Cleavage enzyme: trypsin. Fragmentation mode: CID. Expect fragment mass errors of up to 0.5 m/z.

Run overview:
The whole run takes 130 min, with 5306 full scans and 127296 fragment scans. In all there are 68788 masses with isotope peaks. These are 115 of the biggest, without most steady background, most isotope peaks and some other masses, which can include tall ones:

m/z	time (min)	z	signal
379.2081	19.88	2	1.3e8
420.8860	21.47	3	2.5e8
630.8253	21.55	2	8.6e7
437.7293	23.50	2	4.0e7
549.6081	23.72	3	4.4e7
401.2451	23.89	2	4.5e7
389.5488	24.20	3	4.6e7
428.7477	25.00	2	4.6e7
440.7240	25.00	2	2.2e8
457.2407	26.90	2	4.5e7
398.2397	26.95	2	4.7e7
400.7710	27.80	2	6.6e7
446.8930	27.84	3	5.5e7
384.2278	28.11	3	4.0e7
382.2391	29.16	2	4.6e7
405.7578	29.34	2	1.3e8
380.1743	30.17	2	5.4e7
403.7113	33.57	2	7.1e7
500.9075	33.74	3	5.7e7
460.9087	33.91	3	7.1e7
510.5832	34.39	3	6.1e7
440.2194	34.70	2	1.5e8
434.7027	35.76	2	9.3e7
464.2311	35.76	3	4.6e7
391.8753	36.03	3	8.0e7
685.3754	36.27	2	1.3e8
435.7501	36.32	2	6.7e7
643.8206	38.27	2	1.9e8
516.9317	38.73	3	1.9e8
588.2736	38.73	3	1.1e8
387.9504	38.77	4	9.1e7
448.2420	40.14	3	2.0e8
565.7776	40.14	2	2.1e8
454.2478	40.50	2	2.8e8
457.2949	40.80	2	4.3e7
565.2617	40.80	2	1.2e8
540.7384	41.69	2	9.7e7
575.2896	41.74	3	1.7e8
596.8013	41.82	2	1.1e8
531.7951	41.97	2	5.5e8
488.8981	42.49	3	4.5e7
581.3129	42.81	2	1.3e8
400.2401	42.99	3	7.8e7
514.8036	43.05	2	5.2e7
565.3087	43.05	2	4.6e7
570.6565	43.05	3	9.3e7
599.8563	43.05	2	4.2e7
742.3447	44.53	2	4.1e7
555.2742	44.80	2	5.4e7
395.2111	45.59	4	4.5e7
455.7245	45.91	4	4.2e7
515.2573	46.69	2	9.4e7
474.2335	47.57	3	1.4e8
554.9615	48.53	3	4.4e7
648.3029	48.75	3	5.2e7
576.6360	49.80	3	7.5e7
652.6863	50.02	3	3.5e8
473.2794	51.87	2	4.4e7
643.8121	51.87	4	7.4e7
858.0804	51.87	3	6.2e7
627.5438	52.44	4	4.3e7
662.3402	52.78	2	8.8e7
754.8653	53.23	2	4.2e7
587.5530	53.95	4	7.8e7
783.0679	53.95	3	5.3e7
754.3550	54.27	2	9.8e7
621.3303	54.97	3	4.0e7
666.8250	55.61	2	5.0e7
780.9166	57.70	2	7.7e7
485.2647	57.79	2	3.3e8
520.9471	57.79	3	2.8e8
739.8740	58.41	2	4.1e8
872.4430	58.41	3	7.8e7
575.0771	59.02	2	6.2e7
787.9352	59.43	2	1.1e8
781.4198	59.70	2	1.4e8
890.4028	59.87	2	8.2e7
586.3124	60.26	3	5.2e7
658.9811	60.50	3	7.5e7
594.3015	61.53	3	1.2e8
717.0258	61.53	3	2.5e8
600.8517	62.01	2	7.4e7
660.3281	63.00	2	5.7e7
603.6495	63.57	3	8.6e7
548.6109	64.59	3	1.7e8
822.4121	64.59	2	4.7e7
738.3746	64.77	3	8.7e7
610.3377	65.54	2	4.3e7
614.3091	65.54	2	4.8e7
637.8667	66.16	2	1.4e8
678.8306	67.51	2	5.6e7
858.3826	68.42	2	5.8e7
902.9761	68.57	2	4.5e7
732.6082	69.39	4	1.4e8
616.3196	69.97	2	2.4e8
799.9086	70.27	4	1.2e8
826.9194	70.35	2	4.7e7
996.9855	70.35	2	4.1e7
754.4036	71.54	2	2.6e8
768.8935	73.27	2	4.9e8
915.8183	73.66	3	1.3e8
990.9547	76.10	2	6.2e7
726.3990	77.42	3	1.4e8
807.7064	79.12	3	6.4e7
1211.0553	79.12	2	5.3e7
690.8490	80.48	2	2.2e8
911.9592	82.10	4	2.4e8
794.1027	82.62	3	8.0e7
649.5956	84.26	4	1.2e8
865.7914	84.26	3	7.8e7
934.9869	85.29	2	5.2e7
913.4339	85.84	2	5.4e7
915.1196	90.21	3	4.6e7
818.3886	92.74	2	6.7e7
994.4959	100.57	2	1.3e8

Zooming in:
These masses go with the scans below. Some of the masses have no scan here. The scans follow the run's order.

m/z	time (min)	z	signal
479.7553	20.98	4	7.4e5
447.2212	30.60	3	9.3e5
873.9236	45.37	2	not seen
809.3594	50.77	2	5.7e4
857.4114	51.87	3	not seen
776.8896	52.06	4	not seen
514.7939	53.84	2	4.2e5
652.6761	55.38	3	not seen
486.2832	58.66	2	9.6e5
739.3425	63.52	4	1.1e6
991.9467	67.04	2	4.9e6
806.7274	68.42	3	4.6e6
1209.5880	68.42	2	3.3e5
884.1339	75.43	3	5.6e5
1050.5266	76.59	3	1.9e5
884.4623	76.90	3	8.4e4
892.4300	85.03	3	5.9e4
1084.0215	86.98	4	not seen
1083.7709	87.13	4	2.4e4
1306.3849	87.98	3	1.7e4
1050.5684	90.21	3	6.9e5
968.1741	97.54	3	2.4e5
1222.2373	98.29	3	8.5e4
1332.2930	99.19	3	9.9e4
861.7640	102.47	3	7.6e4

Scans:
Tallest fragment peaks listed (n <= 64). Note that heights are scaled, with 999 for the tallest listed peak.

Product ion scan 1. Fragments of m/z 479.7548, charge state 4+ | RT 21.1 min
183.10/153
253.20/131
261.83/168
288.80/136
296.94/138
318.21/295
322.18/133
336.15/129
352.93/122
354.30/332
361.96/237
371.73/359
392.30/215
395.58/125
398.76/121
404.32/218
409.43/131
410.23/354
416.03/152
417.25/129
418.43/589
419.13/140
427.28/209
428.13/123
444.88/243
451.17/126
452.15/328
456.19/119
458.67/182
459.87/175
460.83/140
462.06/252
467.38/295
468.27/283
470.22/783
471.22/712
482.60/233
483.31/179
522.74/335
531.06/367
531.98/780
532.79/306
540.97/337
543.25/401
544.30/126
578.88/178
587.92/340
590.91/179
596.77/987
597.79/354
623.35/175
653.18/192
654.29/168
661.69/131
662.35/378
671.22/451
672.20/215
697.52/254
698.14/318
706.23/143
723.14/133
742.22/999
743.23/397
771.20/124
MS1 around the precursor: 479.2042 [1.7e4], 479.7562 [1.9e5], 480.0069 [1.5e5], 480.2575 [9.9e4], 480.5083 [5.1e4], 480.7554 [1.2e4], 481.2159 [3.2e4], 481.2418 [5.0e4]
Call: KGQHAAEIQ(deam)PLAQSHATK
Confidence: medium
Other contenders: KGQ(deam)HAAEIQPLAQSHATK [very low]
What each peak is (best match):
b(5)²⁺	261.83
b(8)²⁺	418.43
b(4)	451.17
y(4)	456.19
b(9)²⁺	482.60
b(10)²⁺	531.06
y(5)	543.25
y(5) M+1	544.30
b(11)²⁺	587.92
y(17)³⁺	596.77
b(12)²⁺	623.35
y(12)²⁺	662.35
y(6)	671.22
y(6) M+1	672.20
y(13)²⁺	698.14
y(7)	742.22
y(7) M+1	743.23

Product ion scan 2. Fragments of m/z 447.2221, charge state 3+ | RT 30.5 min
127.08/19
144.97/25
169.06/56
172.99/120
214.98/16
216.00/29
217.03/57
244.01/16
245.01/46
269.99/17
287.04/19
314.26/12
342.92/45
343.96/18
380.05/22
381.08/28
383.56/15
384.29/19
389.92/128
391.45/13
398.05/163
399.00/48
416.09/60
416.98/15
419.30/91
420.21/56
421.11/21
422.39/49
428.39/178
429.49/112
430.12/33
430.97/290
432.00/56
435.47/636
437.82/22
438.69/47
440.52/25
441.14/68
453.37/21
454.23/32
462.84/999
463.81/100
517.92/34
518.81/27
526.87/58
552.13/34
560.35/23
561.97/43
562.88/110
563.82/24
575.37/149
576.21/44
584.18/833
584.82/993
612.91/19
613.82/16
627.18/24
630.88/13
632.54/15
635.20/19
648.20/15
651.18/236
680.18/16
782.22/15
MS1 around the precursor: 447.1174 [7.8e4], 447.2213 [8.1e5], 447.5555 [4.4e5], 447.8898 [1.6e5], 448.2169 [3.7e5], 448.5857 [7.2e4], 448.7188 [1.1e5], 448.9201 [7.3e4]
Call: GDNQ(deam)SPIELHTK
Confidence: very low
Other contenders: GDN(deam)QSPIELHTK [very low]
What each peak is (best match):
a(2)	144.97
b(2)	172.99
y(10)³⁺	389.92
b(4)-H2O	398.05
b(4)-H2O M+1	399.00
b(4)	416.09
b(4) M+1	416.98
y(7)²⁺	419.30
y(11)³⁺	428.39
y(8)²⁺	462.84
y(10)-H2O²⁺	575.37
y(10)²⁺	584.18

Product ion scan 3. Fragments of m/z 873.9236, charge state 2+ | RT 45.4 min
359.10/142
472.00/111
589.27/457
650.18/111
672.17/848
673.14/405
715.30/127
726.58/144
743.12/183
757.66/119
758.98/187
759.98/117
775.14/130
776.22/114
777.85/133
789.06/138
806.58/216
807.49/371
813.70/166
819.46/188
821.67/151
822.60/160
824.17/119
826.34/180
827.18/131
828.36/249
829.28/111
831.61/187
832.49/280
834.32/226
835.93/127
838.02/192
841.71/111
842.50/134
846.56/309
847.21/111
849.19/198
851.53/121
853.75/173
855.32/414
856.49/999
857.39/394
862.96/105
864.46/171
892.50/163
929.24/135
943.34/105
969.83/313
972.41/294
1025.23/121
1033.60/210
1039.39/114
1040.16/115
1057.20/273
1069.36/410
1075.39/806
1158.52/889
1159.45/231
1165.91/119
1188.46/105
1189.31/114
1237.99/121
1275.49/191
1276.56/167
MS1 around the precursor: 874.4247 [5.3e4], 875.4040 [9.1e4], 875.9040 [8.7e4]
Call: TQEISSEGSGVPDLEAK
Confidence: high
Other contenders: n/a
What each peak is:
b(3)	359.10
y(6)	672.17
y(6) M+1	673.14
b(7)	775.14
y(8)	828.36
y(8) M+1	829.28
y(10)	972.41
b(11)	1075.39
y(12)	1188.46
y(13)	1275.49
y(13) M+1	1276.56

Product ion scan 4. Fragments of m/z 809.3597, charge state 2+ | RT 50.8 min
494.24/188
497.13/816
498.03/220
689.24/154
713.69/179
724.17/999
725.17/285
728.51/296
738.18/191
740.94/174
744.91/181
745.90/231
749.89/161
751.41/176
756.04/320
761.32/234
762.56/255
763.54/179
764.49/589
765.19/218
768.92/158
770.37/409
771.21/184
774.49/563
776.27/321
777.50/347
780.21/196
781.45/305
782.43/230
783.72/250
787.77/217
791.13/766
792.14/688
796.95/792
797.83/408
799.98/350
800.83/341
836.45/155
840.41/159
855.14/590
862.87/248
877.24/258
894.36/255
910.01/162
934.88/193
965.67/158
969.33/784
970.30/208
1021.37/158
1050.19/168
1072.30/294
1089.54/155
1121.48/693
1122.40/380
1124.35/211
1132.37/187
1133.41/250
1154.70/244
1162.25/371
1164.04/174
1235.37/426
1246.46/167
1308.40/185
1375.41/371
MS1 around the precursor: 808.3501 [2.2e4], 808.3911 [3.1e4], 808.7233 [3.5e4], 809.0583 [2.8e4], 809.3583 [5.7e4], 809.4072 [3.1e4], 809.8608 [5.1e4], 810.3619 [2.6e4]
Call: LEENYNMN(deam)DALYK
Confidence: fairly high
Other contenders: n/a
What each peak is:
y(4)	494.24
y(6)	724.17
y(6) M+1	725.17
prec-H2O²⁺	799.98
y(7)	855.14
b(7)-NH3	877.24
b(7)	894.36
y(8)	969.33
y(8) M+1	970.30
b(9)	1124.35
y(9)	1132.37
y(10)	1246.46
b(11)	1308.40
y(11)	1375.41

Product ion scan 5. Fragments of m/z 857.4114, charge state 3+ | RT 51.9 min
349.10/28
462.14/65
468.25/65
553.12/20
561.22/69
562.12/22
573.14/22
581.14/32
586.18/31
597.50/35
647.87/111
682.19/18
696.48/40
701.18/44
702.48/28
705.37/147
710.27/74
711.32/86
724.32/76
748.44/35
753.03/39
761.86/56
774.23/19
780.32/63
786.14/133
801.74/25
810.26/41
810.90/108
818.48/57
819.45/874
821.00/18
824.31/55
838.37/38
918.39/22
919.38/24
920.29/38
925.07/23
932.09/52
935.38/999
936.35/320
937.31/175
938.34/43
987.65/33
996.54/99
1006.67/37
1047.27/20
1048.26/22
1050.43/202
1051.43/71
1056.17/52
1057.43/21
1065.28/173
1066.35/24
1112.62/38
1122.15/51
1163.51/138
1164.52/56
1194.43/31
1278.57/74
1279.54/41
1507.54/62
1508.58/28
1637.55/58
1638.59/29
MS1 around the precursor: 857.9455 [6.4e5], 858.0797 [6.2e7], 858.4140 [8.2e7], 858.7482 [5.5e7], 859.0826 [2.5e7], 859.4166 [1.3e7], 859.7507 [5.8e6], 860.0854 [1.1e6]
Call: GEGDLHTPMLKLSYSTSQEFSSR
Confidence: medium
Other contenders: n/a
What each peak is:
y(3)	349.10
y(12)²⁺	696.48
b(7)	710.27
b(9)-H2O	920.29
y(18)²⁺	1050.43
y(11)	1278.57
y(11) M+1	1279.54

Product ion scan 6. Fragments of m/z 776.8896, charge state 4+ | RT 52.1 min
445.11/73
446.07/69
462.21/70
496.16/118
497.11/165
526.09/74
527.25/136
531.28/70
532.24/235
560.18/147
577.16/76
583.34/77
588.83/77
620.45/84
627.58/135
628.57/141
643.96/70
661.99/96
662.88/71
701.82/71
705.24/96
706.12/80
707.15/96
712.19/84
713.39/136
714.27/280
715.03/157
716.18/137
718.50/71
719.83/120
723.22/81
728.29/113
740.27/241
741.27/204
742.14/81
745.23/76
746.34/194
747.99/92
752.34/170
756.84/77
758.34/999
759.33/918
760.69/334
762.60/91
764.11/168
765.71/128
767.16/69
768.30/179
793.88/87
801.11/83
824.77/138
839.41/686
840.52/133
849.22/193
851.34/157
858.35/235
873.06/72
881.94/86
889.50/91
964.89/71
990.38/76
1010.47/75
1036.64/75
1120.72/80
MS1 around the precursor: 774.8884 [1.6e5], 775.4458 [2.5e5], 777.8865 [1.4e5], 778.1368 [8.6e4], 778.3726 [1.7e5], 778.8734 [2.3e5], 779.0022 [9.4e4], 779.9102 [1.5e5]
Call: HFIQPQNPC(cam)GSR(me)LQPPGPEVSGFPSQTK
Confidence: very low
Other contenders: n/a
What each peak is:
y(4)-H2O	445.11
b(4)	526.09
y(5)	560.18
y(11)²⁺	588.83
y(6)	707.15
y(14)²⁺	714.27
y(7)	764.11
b(14)²⁺	839.41
y(8)	851.34
b(17)²⁺	964.89
y(21)²⁺	1120.72

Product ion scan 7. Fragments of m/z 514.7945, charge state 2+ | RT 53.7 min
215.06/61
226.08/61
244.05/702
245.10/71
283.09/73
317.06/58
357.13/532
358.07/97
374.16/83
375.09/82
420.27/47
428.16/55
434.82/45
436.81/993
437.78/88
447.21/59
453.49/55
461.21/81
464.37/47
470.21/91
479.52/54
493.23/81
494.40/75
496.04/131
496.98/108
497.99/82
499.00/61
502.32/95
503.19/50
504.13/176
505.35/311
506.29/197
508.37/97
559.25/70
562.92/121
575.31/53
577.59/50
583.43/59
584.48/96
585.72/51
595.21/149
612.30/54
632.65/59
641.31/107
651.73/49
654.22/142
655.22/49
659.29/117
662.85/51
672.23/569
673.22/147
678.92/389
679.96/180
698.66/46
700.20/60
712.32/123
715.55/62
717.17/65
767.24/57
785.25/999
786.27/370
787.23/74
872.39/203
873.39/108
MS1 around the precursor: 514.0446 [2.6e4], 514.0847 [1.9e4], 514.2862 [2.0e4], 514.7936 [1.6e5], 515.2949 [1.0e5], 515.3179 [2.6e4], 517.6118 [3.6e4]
Call: GVC(cam)ELLIPK
Confidence: high
Other contenders: n/a
What each peak is:
y(2)-H2O	226.08
y(2)	244.05
b(3)	317.06
y(3)	357.13
y(3) M+1	358.07
y(7)²⁺	436.81
y(4)	470.21
prec-H2O²⁺	505.35
b(5)	559.25
y(5)	583.43
b(6)-H2O	654.22
b(6)-H2O M+1	655.22
b(6)	672.23
b(6) M+1	673.22
y(6)	712.32
b(7)-H2O	767.24
b(7)	785.25
b(7) M+1	786.27
y(7)	872.39
y(7) M+1	873.39

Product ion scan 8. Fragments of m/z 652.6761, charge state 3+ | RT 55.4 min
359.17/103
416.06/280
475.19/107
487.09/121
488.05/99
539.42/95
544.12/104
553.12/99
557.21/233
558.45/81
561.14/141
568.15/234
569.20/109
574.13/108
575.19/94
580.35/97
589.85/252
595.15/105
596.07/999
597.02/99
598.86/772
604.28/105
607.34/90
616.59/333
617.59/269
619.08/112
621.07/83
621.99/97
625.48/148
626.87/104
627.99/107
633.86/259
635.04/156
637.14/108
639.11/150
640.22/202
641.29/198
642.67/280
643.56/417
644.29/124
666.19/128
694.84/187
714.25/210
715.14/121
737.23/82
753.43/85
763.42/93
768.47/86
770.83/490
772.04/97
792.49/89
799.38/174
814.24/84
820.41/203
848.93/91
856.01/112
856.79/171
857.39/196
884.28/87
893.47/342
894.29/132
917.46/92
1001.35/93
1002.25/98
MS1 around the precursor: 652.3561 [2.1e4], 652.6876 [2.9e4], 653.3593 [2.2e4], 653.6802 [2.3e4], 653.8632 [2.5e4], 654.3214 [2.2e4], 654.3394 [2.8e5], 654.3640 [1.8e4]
Call: VTGTQEAQEGLQGQLGALR
Confidence: fairly high
Other contenders: n/a
What each peak is:
y(3) or b(4)	359.17
y(4)	416.06
b(5)	487.09
y(7) or b(14)²⁺	714.25
b(15)²⁺	770.83
y(15)²⁺ or b(16)²⁺	799.38
b(10)	1001.35

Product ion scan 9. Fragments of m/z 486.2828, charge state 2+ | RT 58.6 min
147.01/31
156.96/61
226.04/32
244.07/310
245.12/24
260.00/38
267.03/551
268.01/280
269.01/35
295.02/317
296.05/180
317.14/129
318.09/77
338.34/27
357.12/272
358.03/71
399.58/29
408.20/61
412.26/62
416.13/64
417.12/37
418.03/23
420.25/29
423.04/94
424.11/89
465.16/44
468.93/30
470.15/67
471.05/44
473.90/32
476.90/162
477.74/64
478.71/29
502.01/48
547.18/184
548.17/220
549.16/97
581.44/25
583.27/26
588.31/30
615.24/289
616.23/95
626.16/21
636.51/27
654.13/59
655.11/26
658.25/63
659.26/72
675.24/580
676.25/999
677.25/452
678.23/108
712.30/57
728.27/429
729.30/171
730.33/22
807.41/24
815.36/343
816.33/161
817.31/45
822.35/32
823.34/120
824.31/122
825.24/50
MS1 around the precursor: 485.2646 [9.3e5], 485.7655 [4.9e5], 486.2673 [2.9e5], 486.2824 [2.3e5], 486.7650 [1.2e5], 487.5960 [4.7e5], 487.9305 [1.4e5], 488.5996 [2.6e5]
Compared with scan 7, the neutral mass is about 57.02 Da lighter. The peaks in common include that scan's y(2), y(3), y(4), y(5) and y(6). Shifted by that mass, divided by the ion's charge: that scan's b(3) to 260.00, b(6) to 615.24, b(7) to 728.27, y(7) to 815.36, y(7)²⁺ to 408.20.
Call: GVCELLIPK
Confidence: high
Other contenders: n/a
What each peak is:
y(1)	147.01
b(2)	156.96
y(2)-H2O	226.04
y(2)	244.07
b(3)	260.00
y(3)	357.12
y(3) M+1	358.03
y(7)²⁺	408.20
y(4)	470.15
y(5)	583.27
b(6)	615.24
b(6) M+1	616.23
y(6)	712.30
b(7)	728.27
b(7) M+1	729.30
b(8)-H2O	807.41
y(7)	815.36
y(7) M+1	816.33

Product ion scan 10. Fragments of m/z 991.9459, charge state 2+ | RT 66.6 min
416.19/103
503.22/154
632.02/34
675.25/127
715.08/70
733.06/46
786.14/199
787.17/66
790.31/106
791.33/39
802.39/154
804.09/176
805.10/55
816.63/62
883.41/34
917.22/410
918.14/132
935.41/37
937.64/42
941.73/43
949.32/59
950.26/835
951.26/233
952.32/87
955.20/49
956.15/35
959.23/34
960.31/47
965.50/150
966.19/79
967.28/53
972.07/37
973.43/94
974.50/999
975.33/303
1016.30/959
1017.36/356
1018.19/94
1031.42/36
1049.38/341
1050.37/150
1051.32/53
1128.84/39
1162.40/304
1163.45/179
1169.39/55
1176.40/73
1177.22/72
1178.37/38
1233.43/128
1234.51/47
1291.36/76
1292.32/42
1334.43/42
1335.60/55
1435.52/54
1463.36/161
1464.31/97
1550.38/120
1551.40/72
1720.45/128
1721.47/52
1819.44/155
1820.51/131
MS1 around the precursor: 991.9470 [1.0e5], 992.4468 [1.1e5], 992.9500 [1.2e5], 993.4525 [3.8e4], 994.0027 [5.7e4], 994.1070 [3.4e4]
Call: M(ox)DMHGFDDLTREMQLK
Confidence: low
Other contenders: MDM(ox)HGFDDLTREMQLK [very low]
What each peak is (best match):
y(6)-H2O or y(13)-H2O²⁺	786.14
y(6)	804.09
y(6) M+1	805.10
y(12)-NH3	1435.52
y(14)	1720.45
y(14) M+1	1721.47
b(15)-NH3	1819.44
b(15)-NH3 M+1	1820.51

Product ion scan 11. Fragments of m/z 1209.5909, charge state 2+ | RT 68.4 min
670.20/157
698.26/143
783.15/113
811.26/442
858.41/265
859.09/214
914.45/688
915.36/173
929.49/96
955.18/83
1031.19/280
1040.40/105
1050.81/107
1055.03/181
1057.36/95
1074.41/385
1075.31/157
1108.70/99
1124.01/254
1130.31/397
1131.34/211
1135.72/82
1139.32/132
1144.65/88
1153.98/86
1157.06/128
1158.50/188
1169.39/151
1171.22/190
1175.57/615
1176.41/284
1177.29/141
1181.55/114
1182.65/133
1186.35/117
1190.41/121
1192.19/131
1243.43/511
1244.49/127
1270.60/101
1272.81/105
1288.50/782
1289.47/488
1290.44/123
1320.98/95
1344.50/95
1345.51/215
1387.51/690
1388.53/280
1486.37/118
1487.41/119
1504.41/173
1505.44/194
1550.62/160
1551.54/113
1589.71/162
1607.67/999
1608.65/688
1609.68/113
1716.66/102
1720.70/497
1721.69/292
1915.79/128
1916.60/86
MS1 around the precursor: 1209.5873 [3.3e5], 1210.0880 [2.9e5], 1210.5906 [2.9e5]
Call: MWNEHLGYVLTC(cam)PSNLGTGLR
Confidence: high
Other contenders: n/a
What each peak is:
a(5)	670.20
b(5)	698.26
a(6)	783.15
b(6)	811.26
y(9)	914.45
y(9) M+1	915.36
y(17)²⁺	929.49
b(8)	1031.19
y(19)²⁺	1050.81
y(10)	1074.41
y(10) M+1	1075.31
b(9)	1130.31
b(9) M+1	1131.34
y(11)-NH3	1158.50
y(11)	1175.57
y(11) M+1	1176.41
b(10)	1243.43
b(10) M+1	1244.49
y(12)-H2O	1270.60
y(12)	1288.50
y(12) M+1	1289.47
b(11)	1344.50
y(13)	1387.51
y(13) M+1	1388.53
b(12)-H2O	1486.37
b(12)-NH3	1487.41
b(12)	1504.41
b(12) M+1	1505.44
y(14)	1550.62
y(14) M+1	1551.54
y(15)-H2O	1589.71
y(15)	1607.67
y(15) M+1	1608.65
y(16)	1720.70
y(16) M+1	1721.69
b(16)	1915.79
b(16) M+1	1916.60

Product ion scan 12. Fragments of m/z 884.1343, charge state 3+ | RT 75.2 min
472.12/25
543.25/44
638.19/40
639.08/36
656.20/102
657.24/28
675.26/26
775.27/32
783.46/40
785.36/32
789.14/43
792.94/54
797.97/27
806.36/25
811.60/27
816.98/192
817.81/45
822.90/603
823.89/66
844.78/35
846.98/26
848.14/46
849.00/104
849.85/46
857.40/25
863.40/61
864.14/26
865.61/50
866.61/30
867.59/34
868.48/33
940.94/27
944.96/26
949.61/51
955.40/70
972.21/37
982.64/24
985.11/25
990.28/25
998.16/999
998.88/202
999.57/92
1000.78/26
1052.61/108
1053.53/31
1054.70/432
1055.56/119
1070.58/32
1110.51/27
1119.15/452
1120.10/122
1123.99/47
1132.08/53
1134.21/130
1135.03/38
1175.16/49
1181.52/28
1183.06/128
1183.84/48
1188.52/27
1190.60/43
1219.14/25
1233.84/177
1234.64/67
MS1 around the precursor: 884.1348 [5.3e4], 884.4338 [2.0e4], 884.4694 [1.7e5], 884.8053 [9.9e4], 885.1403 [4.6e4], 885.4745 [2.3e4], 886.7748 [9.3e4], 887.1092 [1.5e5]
Call: AITQELPSLLGSIGLGKNPGAPNC(cam)DK
Confidence: fairly high
Other contenders: n/a
What each peak is:
b(5)	543.25
b(6)	656.20
b(6) M+1	657.24
y(16)²⁺	792.94
y(24)-H2O³⁺	816.98
y(24)³⁺	822.90
y(19)²⁺	949.61
y(20)²⁺	998.16
y(21)²⁺	1054.70
y(22)²⁺	1119.15
y(23)²⁺	1183.06
y(24)²⁺	1233.84

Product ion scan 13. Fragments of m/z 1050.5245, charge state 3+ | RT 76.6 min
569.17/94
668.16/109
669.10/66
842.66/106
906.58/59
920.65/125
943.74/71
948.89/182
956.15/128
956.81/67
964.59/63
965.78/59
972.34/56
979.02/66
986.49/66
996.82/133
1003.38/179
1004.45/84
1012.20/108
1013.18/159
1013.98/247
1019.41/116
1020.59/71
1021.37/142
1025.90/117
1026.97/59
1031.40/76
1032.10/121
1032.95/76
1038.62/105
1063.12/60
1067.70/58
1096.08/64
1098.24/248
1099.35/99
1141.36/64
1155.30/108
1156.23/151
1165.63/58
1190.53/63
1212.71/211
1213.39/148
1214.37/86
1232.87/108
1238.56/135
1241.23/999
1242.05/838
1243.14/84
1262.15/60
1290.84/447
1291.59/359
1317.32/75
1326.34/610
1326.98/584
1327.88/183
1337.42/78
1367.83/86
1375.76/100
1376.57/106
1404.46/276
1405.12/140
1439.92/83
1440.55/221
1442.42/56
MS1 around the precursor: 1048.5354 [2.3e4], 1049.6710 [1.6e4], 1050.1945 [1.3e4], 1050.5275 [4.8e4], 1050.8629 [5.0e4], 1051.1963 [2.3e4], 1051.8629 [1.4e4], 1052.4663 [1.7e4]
Call: AAQAGVAVGDWVLNIDGENAGSLTHIEAQNK at M+1
Confidence: medium
Other contenders: AAQAGVAVGDWVLNIDGENAGSLTHIEAQN(deam)K [very low]
What each peak is (best match):
b(7)	569.17
y(16)²⁺	842.66
y(18)²⁺	956.15
b(23)-H2O²⁺	1096.08
y(21)²⁺	1155.30
y(22)²⁺	1212.71
b(13)	1238.56
y(23)²⁺	1241.23
y(24)²⁺	1290.84
y(25)-H2O²⁺	1317.32
y(25)²⁺	1326.34
y(26)²⁺	1375.76
y(27)²⁺	1404.46
y(28)²⁺	1439.92

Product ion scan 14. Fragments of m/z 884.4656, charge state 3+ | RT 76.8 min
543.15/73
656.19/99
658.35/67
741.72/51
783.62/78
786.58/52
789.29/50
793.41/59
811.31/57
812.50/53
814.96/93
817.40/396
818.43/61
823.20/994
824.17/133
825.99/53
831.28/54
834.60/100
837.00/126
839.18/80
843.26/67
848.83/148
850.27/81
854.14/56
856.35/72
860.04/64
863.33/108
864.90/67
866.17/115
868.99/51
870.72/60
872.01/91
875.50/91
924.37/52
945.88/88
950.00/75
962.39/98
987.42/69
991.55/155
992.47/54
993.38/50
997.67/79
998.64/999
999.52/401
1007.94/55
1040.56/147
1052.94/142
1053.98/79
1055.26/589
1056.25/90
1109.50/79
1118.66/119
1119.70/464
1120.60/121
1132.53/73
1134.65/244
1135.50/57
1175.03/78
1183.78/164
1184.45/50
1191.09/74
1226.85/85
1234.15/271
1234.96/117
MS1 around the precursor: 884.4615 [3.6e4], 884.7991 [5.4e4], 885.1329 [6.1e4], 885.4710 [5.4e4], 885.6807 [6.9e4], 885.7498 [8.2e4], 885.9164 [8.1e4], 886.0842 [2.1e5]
Call: AITQELPSLLGSIGLGKN(deam)PGAPNC(cam)DK
Confidence: very low
Other contenders: AITQELPSLLGSIGLGKNPGAPN(deam)C(cam)DK [very low]
What each peak is (best match):
b(5)	543.15
y(16)²⁺	793.41
y(24)³⁺	823.20
y(17)²⁺	850.27
b(19)²⁺	945.88
y(19)²⁺	950.00
y(20)²⁺	998.64
y(21)²⁺	1055.26
y(22)²⁺	1119.70
y(23)²⁺	1183.78
y(24)²⁺	1234.15

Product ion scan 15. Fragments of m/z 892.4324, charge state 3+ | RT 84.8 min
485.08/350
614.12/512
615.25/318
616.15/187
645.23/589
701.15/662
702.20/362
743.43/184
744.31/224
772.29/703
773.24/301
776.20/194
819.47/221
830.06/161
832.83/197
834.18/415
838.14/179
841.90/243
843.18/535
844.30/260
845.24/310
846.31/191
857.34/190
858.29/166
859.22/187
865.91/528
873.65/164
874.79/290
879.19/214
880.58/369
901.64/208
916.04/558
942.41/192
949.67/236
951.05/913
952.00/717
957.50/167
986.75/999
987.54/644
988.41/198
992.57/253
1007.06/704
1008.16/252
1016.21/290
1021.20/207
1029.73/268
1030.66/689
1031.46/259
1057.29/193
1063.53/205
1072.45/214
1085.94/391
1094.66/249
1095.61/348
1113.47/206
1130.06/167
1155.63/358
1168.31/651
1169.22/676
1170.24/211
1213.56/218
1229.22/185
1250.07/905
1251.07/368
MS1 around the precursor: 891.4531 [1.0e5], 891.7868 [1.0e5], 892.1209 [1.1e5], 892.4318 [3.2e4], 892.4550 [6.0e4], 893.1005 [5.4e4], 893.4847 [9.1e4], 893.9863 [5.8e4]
Call: SMFDQTQIQEFKEAFTVIDQNR
Confidence: high
Other contenders: n/a
What each peak is:
y(5)	645.23
y(6)	744.31
y(7)	845.24
y(7) M+1	846.31
b(15)²⁺	916.04
b(16)-H2O²⁺	957.50
y(8)	992.57
b(17)²⁺	1016.21
y(9)	1063.53
b(18)²⁺	1072.45
b(19)²⁺	1130.06
y(19)²⁺	1155.63
y(20)²⁺	1229.22

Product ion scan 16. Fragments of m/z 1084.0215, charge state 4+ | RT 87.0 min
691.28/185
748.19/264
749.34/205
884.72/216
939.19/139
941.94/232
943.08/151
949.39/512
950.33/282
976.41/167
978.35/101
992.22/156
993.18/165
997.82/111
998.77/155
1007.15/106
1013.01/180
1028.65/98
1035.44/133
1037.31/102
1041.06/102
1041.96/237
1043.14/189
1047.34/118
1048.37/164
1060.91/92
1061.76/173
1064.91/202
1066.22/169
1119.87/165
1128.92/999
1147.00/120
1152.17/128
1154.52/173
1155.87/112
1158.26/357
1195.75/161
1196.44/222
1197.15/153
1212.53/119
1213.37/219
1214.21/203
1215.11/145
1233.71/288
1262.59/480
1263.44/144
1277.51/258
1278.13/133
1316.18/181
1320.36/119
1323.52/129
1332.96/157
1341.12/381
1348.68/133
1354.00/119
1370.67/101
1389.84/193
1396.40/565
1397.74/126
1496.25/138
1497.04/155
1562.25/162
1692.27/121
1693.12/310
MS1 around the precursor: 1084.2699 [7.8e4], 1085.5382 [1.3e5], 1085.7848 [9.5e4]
Call: HSNALVDVLPPEADSSIMMLTSDQKPDVMYADIGGMDIQK at M+1
Confidence: fairly high
Other contenders: n/a
What each peak is:
y(6)	691.28
y(7)	748.19
b(18)²⁺	939.19
b(9)	949.39
b(9) M+1	950.33
y(9)	976.41
y(10)	1047.34
b(20)²⁺	1060.91
y(31)³⁺	1128.92
b(32)³⁺	1158.26
b(33)³⁺	1195.75
b(23)²⁺	1212.53
b(35)³⁺	1233.71
y(12)-H2O	1323.52
b(25)²⁺	1341.12
b(39)³⁺	1396.40
b(28)²⁺	1496.25
y(31)²⁺	1692.27

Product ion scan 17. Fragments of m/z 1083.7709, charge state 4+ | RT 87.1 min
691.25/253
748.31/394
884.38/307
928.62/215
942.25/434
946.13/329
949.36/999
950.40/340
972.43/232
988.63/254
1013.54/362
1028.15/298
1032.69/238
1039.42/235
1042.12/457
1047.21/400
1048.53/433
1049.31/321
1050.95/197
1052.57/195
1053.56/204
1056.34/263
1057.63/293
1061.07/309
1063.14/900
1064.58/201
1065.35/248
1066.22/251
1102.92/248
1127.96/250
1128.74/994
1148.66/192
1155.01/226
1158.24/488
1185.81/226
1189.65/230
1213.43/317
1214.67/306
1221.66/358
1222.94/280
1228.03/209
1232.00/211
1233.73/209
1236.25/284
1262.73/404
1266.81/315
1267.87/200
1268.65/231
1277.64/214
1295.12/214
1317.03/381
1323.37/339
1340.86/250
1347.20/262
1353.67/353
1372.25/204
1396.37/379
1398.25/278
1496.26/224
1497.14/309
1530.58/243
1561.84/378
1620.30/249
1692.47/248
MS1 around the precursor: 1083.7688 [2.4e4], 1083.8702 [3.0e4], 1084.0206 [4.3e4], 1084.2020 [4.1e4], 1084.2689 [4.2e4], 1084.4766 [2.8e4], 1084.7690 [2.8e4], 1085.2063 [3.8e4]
Call: HSNALVDVLPPEADSSIMMLTSDQKPDVMYADIGGMDIQK
Confidence: fairly high
Other contenders: n/a
What each peak is:
y(6)	691.25
y(7)	748.31
b(9)	949.36
b(9) M+1	950.40
y(10)	1047.21
b(20)²⁺	1061.07
y(31)³⁺	1128.74
b(22)²⁺	1155.01
b(35)³⁺	1233.73
b(25)²⁺	1340.86
b(28)²⁺	1496.26
y(28)²⁺	1530.58
b(29)²⁺	1561.84
y(31)²⁺	1692.47

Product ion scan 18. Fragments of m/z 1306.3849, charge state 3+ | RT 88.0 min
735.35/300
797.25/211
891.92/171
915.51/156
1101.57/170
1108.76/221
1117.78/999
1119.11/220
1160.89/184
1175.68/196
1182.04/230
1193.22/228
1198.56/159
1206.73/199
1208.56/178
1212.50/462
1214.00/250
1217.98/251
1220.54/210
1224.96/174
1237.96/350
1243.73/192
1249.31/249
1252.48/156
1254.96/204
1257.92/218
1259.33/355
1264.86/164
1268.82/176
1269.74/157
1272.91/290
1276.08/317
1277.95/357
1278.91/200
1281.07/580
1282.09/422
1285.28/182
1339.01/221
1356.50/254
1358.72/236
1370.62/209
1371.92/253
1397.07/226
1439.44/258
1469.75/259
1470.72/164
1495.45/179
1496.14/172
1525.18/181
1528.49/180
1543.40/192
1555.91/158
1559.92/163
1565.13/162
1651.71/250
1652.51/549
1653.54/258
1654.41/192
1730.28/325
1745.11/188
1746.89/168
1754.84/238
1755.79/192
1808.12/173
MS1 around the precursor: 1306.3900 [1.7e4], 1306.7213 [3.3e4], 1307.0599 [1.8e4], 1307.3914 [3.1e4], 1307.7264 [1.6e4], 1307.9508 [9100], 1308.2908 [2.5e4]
Call: EGNASGVSLLEALDTILPPTRPTDKPLRLPLQDVYK
Confidence: fairly high
Other contenders: n/a
What each peak is:
b(26)³⁺ or y(15)²⁺	891.92
y(19)²⁺	1117.78
b(24)²⁺	1224.96
y(22)²⁺	1281.07
y(23)²⁺	1339.01
b(14)	1356.50
y(12)	1469.75
y(12) M+1	1470.72
y(26)²⁺	1495.45
b(29)²⁺	1528.49
y(31)²⁺	1730.28
b(33)²⁺	1754.84

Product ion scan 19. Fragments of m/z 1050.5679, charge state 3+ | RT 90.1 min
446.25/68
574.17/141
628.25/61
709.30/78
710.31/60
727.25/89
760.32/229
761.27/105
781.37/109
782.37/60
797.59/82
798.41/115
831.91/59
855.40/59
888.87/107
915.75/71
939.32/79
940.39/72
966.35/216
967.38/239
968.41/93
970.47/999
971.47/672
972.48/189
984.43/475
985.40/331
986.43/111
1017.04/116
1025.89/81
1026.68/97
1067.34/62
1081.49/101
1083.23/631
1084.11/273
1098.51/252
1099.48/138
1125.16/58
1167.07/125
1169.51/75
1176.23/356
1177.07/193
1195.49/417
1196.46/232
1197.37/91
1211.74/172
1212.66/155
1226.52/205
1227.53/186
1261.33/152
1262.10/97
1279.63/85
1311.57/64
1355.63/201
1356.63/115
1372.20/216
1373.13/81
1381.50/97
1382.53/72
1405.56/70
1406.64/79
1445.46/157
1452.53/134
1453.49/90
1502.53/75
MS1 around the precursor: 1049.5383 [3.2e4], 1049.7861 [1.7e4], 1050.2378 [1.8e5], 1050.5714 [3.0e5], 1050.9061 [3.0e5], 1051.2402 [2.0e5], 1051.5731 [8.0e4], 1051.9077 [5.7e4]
Call: LNSLTVVAGEPAELQASIEGAQPISVQWLK at M+1
Confidence: fairly high
Other contenders: n/a
What each peak is:
y(3)	446.25
y(4)	574.17
b(6)	628.25
b(7)-H2O	709.30
b(7)	727.25
y(6)	760.32
y(6) M+1	761.27
b(8)-NH3	781.37
b(8)-NH3 M+1	782.37
b(16)²⁺	797.59
b(8)	798.41
b(17)-H2O²⁺	831.91
b(10)-H2O	966.35
b(10)-NH3	967.38
b(10)-NH3 M+1	968.41
y(8)	970.47
y(8) M+1	971.47
b(10)	984.43
b(10) M+1	985.40
b(21)-H2O²⁺	1017.04
b(11)	1081.49
y(20)²⁺	1083.23
y(9)	1098.51
y(9) M+1	1099.48
y(22)-H2O²⁺	1167.07
y(10)	1169.51
y(22)²⁺	1176.23
b(24)²⁺	1195.49
y(23)²⁺	1211.74
y(11)	1226.52
y(11) M+1	1227.53
y(24)²⁺	1261.33
y(12)	1355.63
y(12) M+1	1356.63
b(28)²⁺	1445.46

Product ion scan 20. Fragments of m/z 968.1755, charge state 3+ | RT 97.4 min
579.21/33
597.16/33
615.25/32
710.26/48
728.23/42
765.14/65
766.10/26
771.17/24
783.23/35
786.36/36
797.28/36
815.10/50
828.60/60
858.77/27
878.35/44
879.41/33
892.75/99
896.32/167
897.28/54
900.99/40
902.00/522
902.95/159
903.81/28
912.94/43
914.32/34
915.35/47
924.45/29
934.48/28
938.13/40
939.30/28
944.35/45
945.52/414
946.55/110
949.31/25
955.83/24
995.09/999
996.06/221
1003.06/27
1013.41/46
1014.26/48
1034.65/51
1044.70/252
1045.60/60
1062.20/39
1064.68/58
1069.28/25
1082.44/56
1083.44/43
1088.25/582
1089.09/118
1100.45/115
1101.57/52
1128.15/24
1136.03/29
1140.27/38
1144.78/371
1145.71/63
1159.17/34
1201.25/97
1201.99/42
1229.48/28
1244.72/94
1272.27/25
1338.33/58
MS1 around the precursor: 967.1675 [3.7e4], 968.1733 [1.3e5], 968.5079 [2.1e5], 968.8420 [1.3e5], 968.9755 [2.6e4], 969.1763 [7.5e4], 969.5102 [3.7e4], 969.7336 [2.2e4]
Call: EVDASLLSVVSFPAFAVEDSHLVELTK
Confidence: fairly high
Other contenders: n/a
What each peak is:
b(6)	615.25
b(7)	728.23
y(15)²⁺	828.60
b(9)-H2O	896.32
b(9)-H2O M+1	897.28
y(16)²⁺	902.00
y(17)²⁺	945.52
y(18)²⁺	995.09
b(10)	1013.41
y(19)²⁺	1044.70
y(20)²⁺	1088.25
b(11)	1100.45
b(11) M+1	1101.57
y(21)²⁺	1144.78
y(22)²⁺	1201.25
y(23)²⁺	1244.72

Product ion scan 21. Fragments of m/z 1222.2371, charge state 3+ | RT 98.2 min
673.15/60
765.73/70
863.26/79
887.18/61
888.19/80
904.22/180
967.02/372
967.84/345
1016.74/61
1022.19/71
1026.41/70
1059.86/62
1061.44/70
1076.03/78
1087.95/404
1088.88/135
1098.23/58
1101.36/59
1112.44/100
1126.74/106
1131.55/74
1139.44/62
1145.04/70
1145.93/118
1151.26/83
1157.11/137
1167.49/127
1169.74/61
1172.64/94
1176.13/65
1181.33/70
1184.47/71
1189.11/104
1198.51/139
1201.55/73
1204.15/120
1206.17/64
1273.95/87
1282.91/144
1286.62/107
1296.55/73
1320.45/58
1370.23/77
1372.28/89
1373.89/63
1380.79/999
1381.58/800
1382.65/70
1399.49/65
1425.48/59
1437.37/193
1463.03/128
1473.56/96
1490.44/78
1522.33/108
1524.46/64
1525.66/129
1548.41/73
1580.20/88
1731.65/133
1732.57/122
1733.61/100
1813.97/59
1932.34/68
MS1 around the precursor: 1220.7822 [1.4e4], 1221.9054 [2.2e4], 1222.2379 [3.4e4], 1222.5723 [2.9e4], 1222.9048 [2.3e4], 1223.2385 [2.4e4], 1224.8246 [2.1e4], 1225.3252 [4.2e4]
Call: SMIDNETLPVEFLGGQPLC(cam)MNQYYQILSSC(cam)R at M+1
Confidence: low
Other contenders: SMIDN(deam)ETLPVEFLGGQPLC(cam)MNQYYQILSSC(cam)R [very low]
What each peak is (best match):
b(6)-NH3	673.15
y(7)	863.26
b(8)-NH3	887.18
b(8)	904.22
y(15)²⁺	967.02
y(8)	1026.41
y(18)²⁺	1087.95
y(21)-NH3²⁺ or y(21)-H2O²⁺	1273.95
y(21)²⁺	1282.91
y(23)²⁺	1380.79
y(24)²⁺	1437.37
b(16)	1731.65
b(16) M+1	1732.57

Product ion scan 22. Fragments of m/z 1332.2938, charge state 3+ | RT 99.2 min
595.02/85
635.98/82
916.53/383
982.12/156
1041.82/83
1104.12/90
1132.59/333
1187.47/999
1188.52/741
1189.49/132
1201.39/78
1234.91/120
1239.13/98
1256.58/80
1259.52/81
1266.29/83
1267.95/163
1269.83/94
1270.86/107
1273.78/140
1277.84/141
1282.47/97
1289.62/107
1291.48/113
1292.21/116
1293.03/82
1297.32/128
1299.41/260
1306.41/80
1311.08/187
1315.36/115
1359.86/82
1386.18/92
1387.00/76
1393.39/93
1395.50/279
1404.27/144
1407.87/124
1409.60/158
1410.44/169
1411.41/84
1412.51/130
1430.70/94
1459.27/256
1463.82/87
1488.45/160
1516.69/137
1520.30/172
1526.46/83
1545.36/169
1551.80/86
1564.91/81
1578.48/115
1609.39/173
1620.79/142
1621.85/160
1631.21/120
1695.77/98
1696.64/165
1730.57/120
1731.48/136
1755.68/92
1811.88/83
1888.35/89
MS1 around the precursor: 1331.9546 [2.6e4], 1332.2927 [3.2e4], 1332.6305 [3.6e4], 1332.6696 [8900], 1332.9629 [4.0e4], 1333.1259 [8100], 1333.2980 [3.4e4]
Call: TLSAISSSTDPTSYDGFGPFMPGFETIPYN(deam)DLPALER
Confidence: very low
Other contenders: TLSAISSSTDPTSYDGFGPFMPGFETIPYNDLPALER at M+1 [very low]
What each peak is (best match):
y(10)²⁺	595.02
y(20)²⁺	1132.59
b(25)²⁺	1297.32
b(27)²⁺	1404.27
y(27)²⁺	1516.69
y(32)²⁺	1755.68
y(33)²⁺	1811.88

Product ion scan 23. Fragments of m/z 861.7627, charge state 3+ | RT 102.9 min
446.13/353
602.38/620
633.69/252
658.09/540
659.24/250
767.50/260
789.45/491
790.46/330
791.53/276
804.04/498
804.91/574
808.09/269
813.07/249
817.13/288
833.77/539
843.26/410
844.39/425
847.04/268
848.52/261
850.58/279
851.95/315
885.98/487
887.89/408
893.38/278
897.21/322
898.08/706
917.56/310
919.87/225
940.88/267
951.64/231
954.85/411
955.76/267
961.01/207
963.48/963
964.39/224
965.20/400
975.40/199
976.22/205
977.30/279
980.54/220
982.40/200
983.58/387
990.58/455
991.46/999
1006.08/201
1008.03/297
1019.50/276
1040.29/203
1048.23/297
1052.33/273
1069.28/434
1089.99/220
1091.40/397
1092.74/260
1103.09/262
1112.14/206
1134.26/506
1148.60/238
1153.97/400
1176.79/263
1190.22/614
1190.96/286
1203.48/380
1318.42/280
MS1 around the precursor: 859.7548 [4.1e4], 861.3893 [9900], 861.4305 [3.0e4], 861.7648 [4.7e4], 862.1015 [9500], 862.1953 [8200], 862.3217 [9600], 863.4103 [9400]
Call: IFVQGIMWDINSFDQWGVELGK at M+1
Confidence: low
Other contenders: IFVQGIMWDINSFDQ(deam)WGVELGK [very low]
What each peak is (best match):
y(4)	446.13
y(6)	602.38
y(11)²⁺	633.69
b(6)	658.09
b(13)-H2O²⁺	767.50
b(7)	789.45
y(14)²⁺	804.04
b(14)²⁺	833.77
y(15)²⁺	897.21
b(15)²⁺	898.08
b(8)	975.40
b(16)²⁺	991.46
y(17)²⁺ or b(17)²⁺	1019.50
y(18)²⁺	1048.23
b(18)²⁺	1069.28
y(19)-H2O²⁺	1103.09
y(19)²⁺	1112.14
b(20)²⁺	1190.22
b(10)	1203.48

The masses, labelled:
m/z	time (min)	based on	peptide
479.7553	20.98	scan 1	KGQHAAEIQ(deam)PLAQSHATK (site uncertain)
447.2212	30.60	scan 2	GDNQ(deam)SPIELHTK (only a guess)
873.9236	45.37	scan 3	TQEISSEGSGVPDLEAK
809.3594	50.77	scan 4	LEENYNMN(deam)DALYK
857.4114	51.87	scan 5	GEGDLHTPMLKLSYSTSQEFSSR (uncertain)
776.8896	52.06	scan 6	HFIQPQNPC(cam)GSR(me)LQPPGPEVSGFPSQTK (only a guess)
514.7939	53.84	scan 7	GVC(cam)ELLIPK
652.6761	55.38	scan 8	VTGTQEAQEGLQGQLGALR
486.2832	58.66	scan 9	GVCELLIPK
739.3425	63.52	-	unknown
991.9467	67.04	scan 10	M(ox)DMHGFDDLTREMQLK (only a guess)
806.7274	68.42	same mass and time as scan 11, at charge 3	MWNEHLGYVLTC(cam)PSNLGTGLR
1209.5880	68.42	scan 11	MWNEHLGYVLTC(cam)PSNLGTGLR
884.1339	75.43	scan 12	AITQELPSLLGSIGLGKNPGAPNC(cam)DK
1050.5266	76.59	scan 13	AAQAGVAVGDWVLNIDGENAGSLTHIEAQNK at M+1 (uncertain)
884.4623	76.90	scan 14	AITQELPSLLGSIGLGKN(deam)PGAPNC(cam)DK (only a guess)
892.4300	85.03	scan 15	SMFDQTQIQEFKEAFTVIDQNR
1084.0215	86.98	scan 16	HSNALVDVLPPEADSSIMMLTSDQKPDVMYADIGGMDIQK at M+1
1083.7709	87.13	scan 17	HSNALVDVLPPEADSSIMMLTSDQKPDVMYADIGGMDIQK
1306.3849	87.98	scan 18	EGNASGVSLLEALDTILPPTRPTDKPLRLPLQDVYK
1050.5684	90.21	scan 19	LNSLTVVAGEPAELQASIEGAQPISVQWLK at M+1
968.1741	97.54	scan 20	EVDASLLSVVSFPAFAVEDSHLVELTK
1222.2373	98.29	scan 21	SMIDNETLPVEFLGGQPLC(cam)MNQYYQILSSC(cam)R at M+1 (uncertain)
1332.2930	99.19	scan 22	TLSAISSSTDPTSYDGFGPFMPGFETIPYN(deam)DLPALER (only a guess)
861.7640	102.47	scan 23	IFVQGIMWDINSFDQWGVELGK at M+1 (uncertain)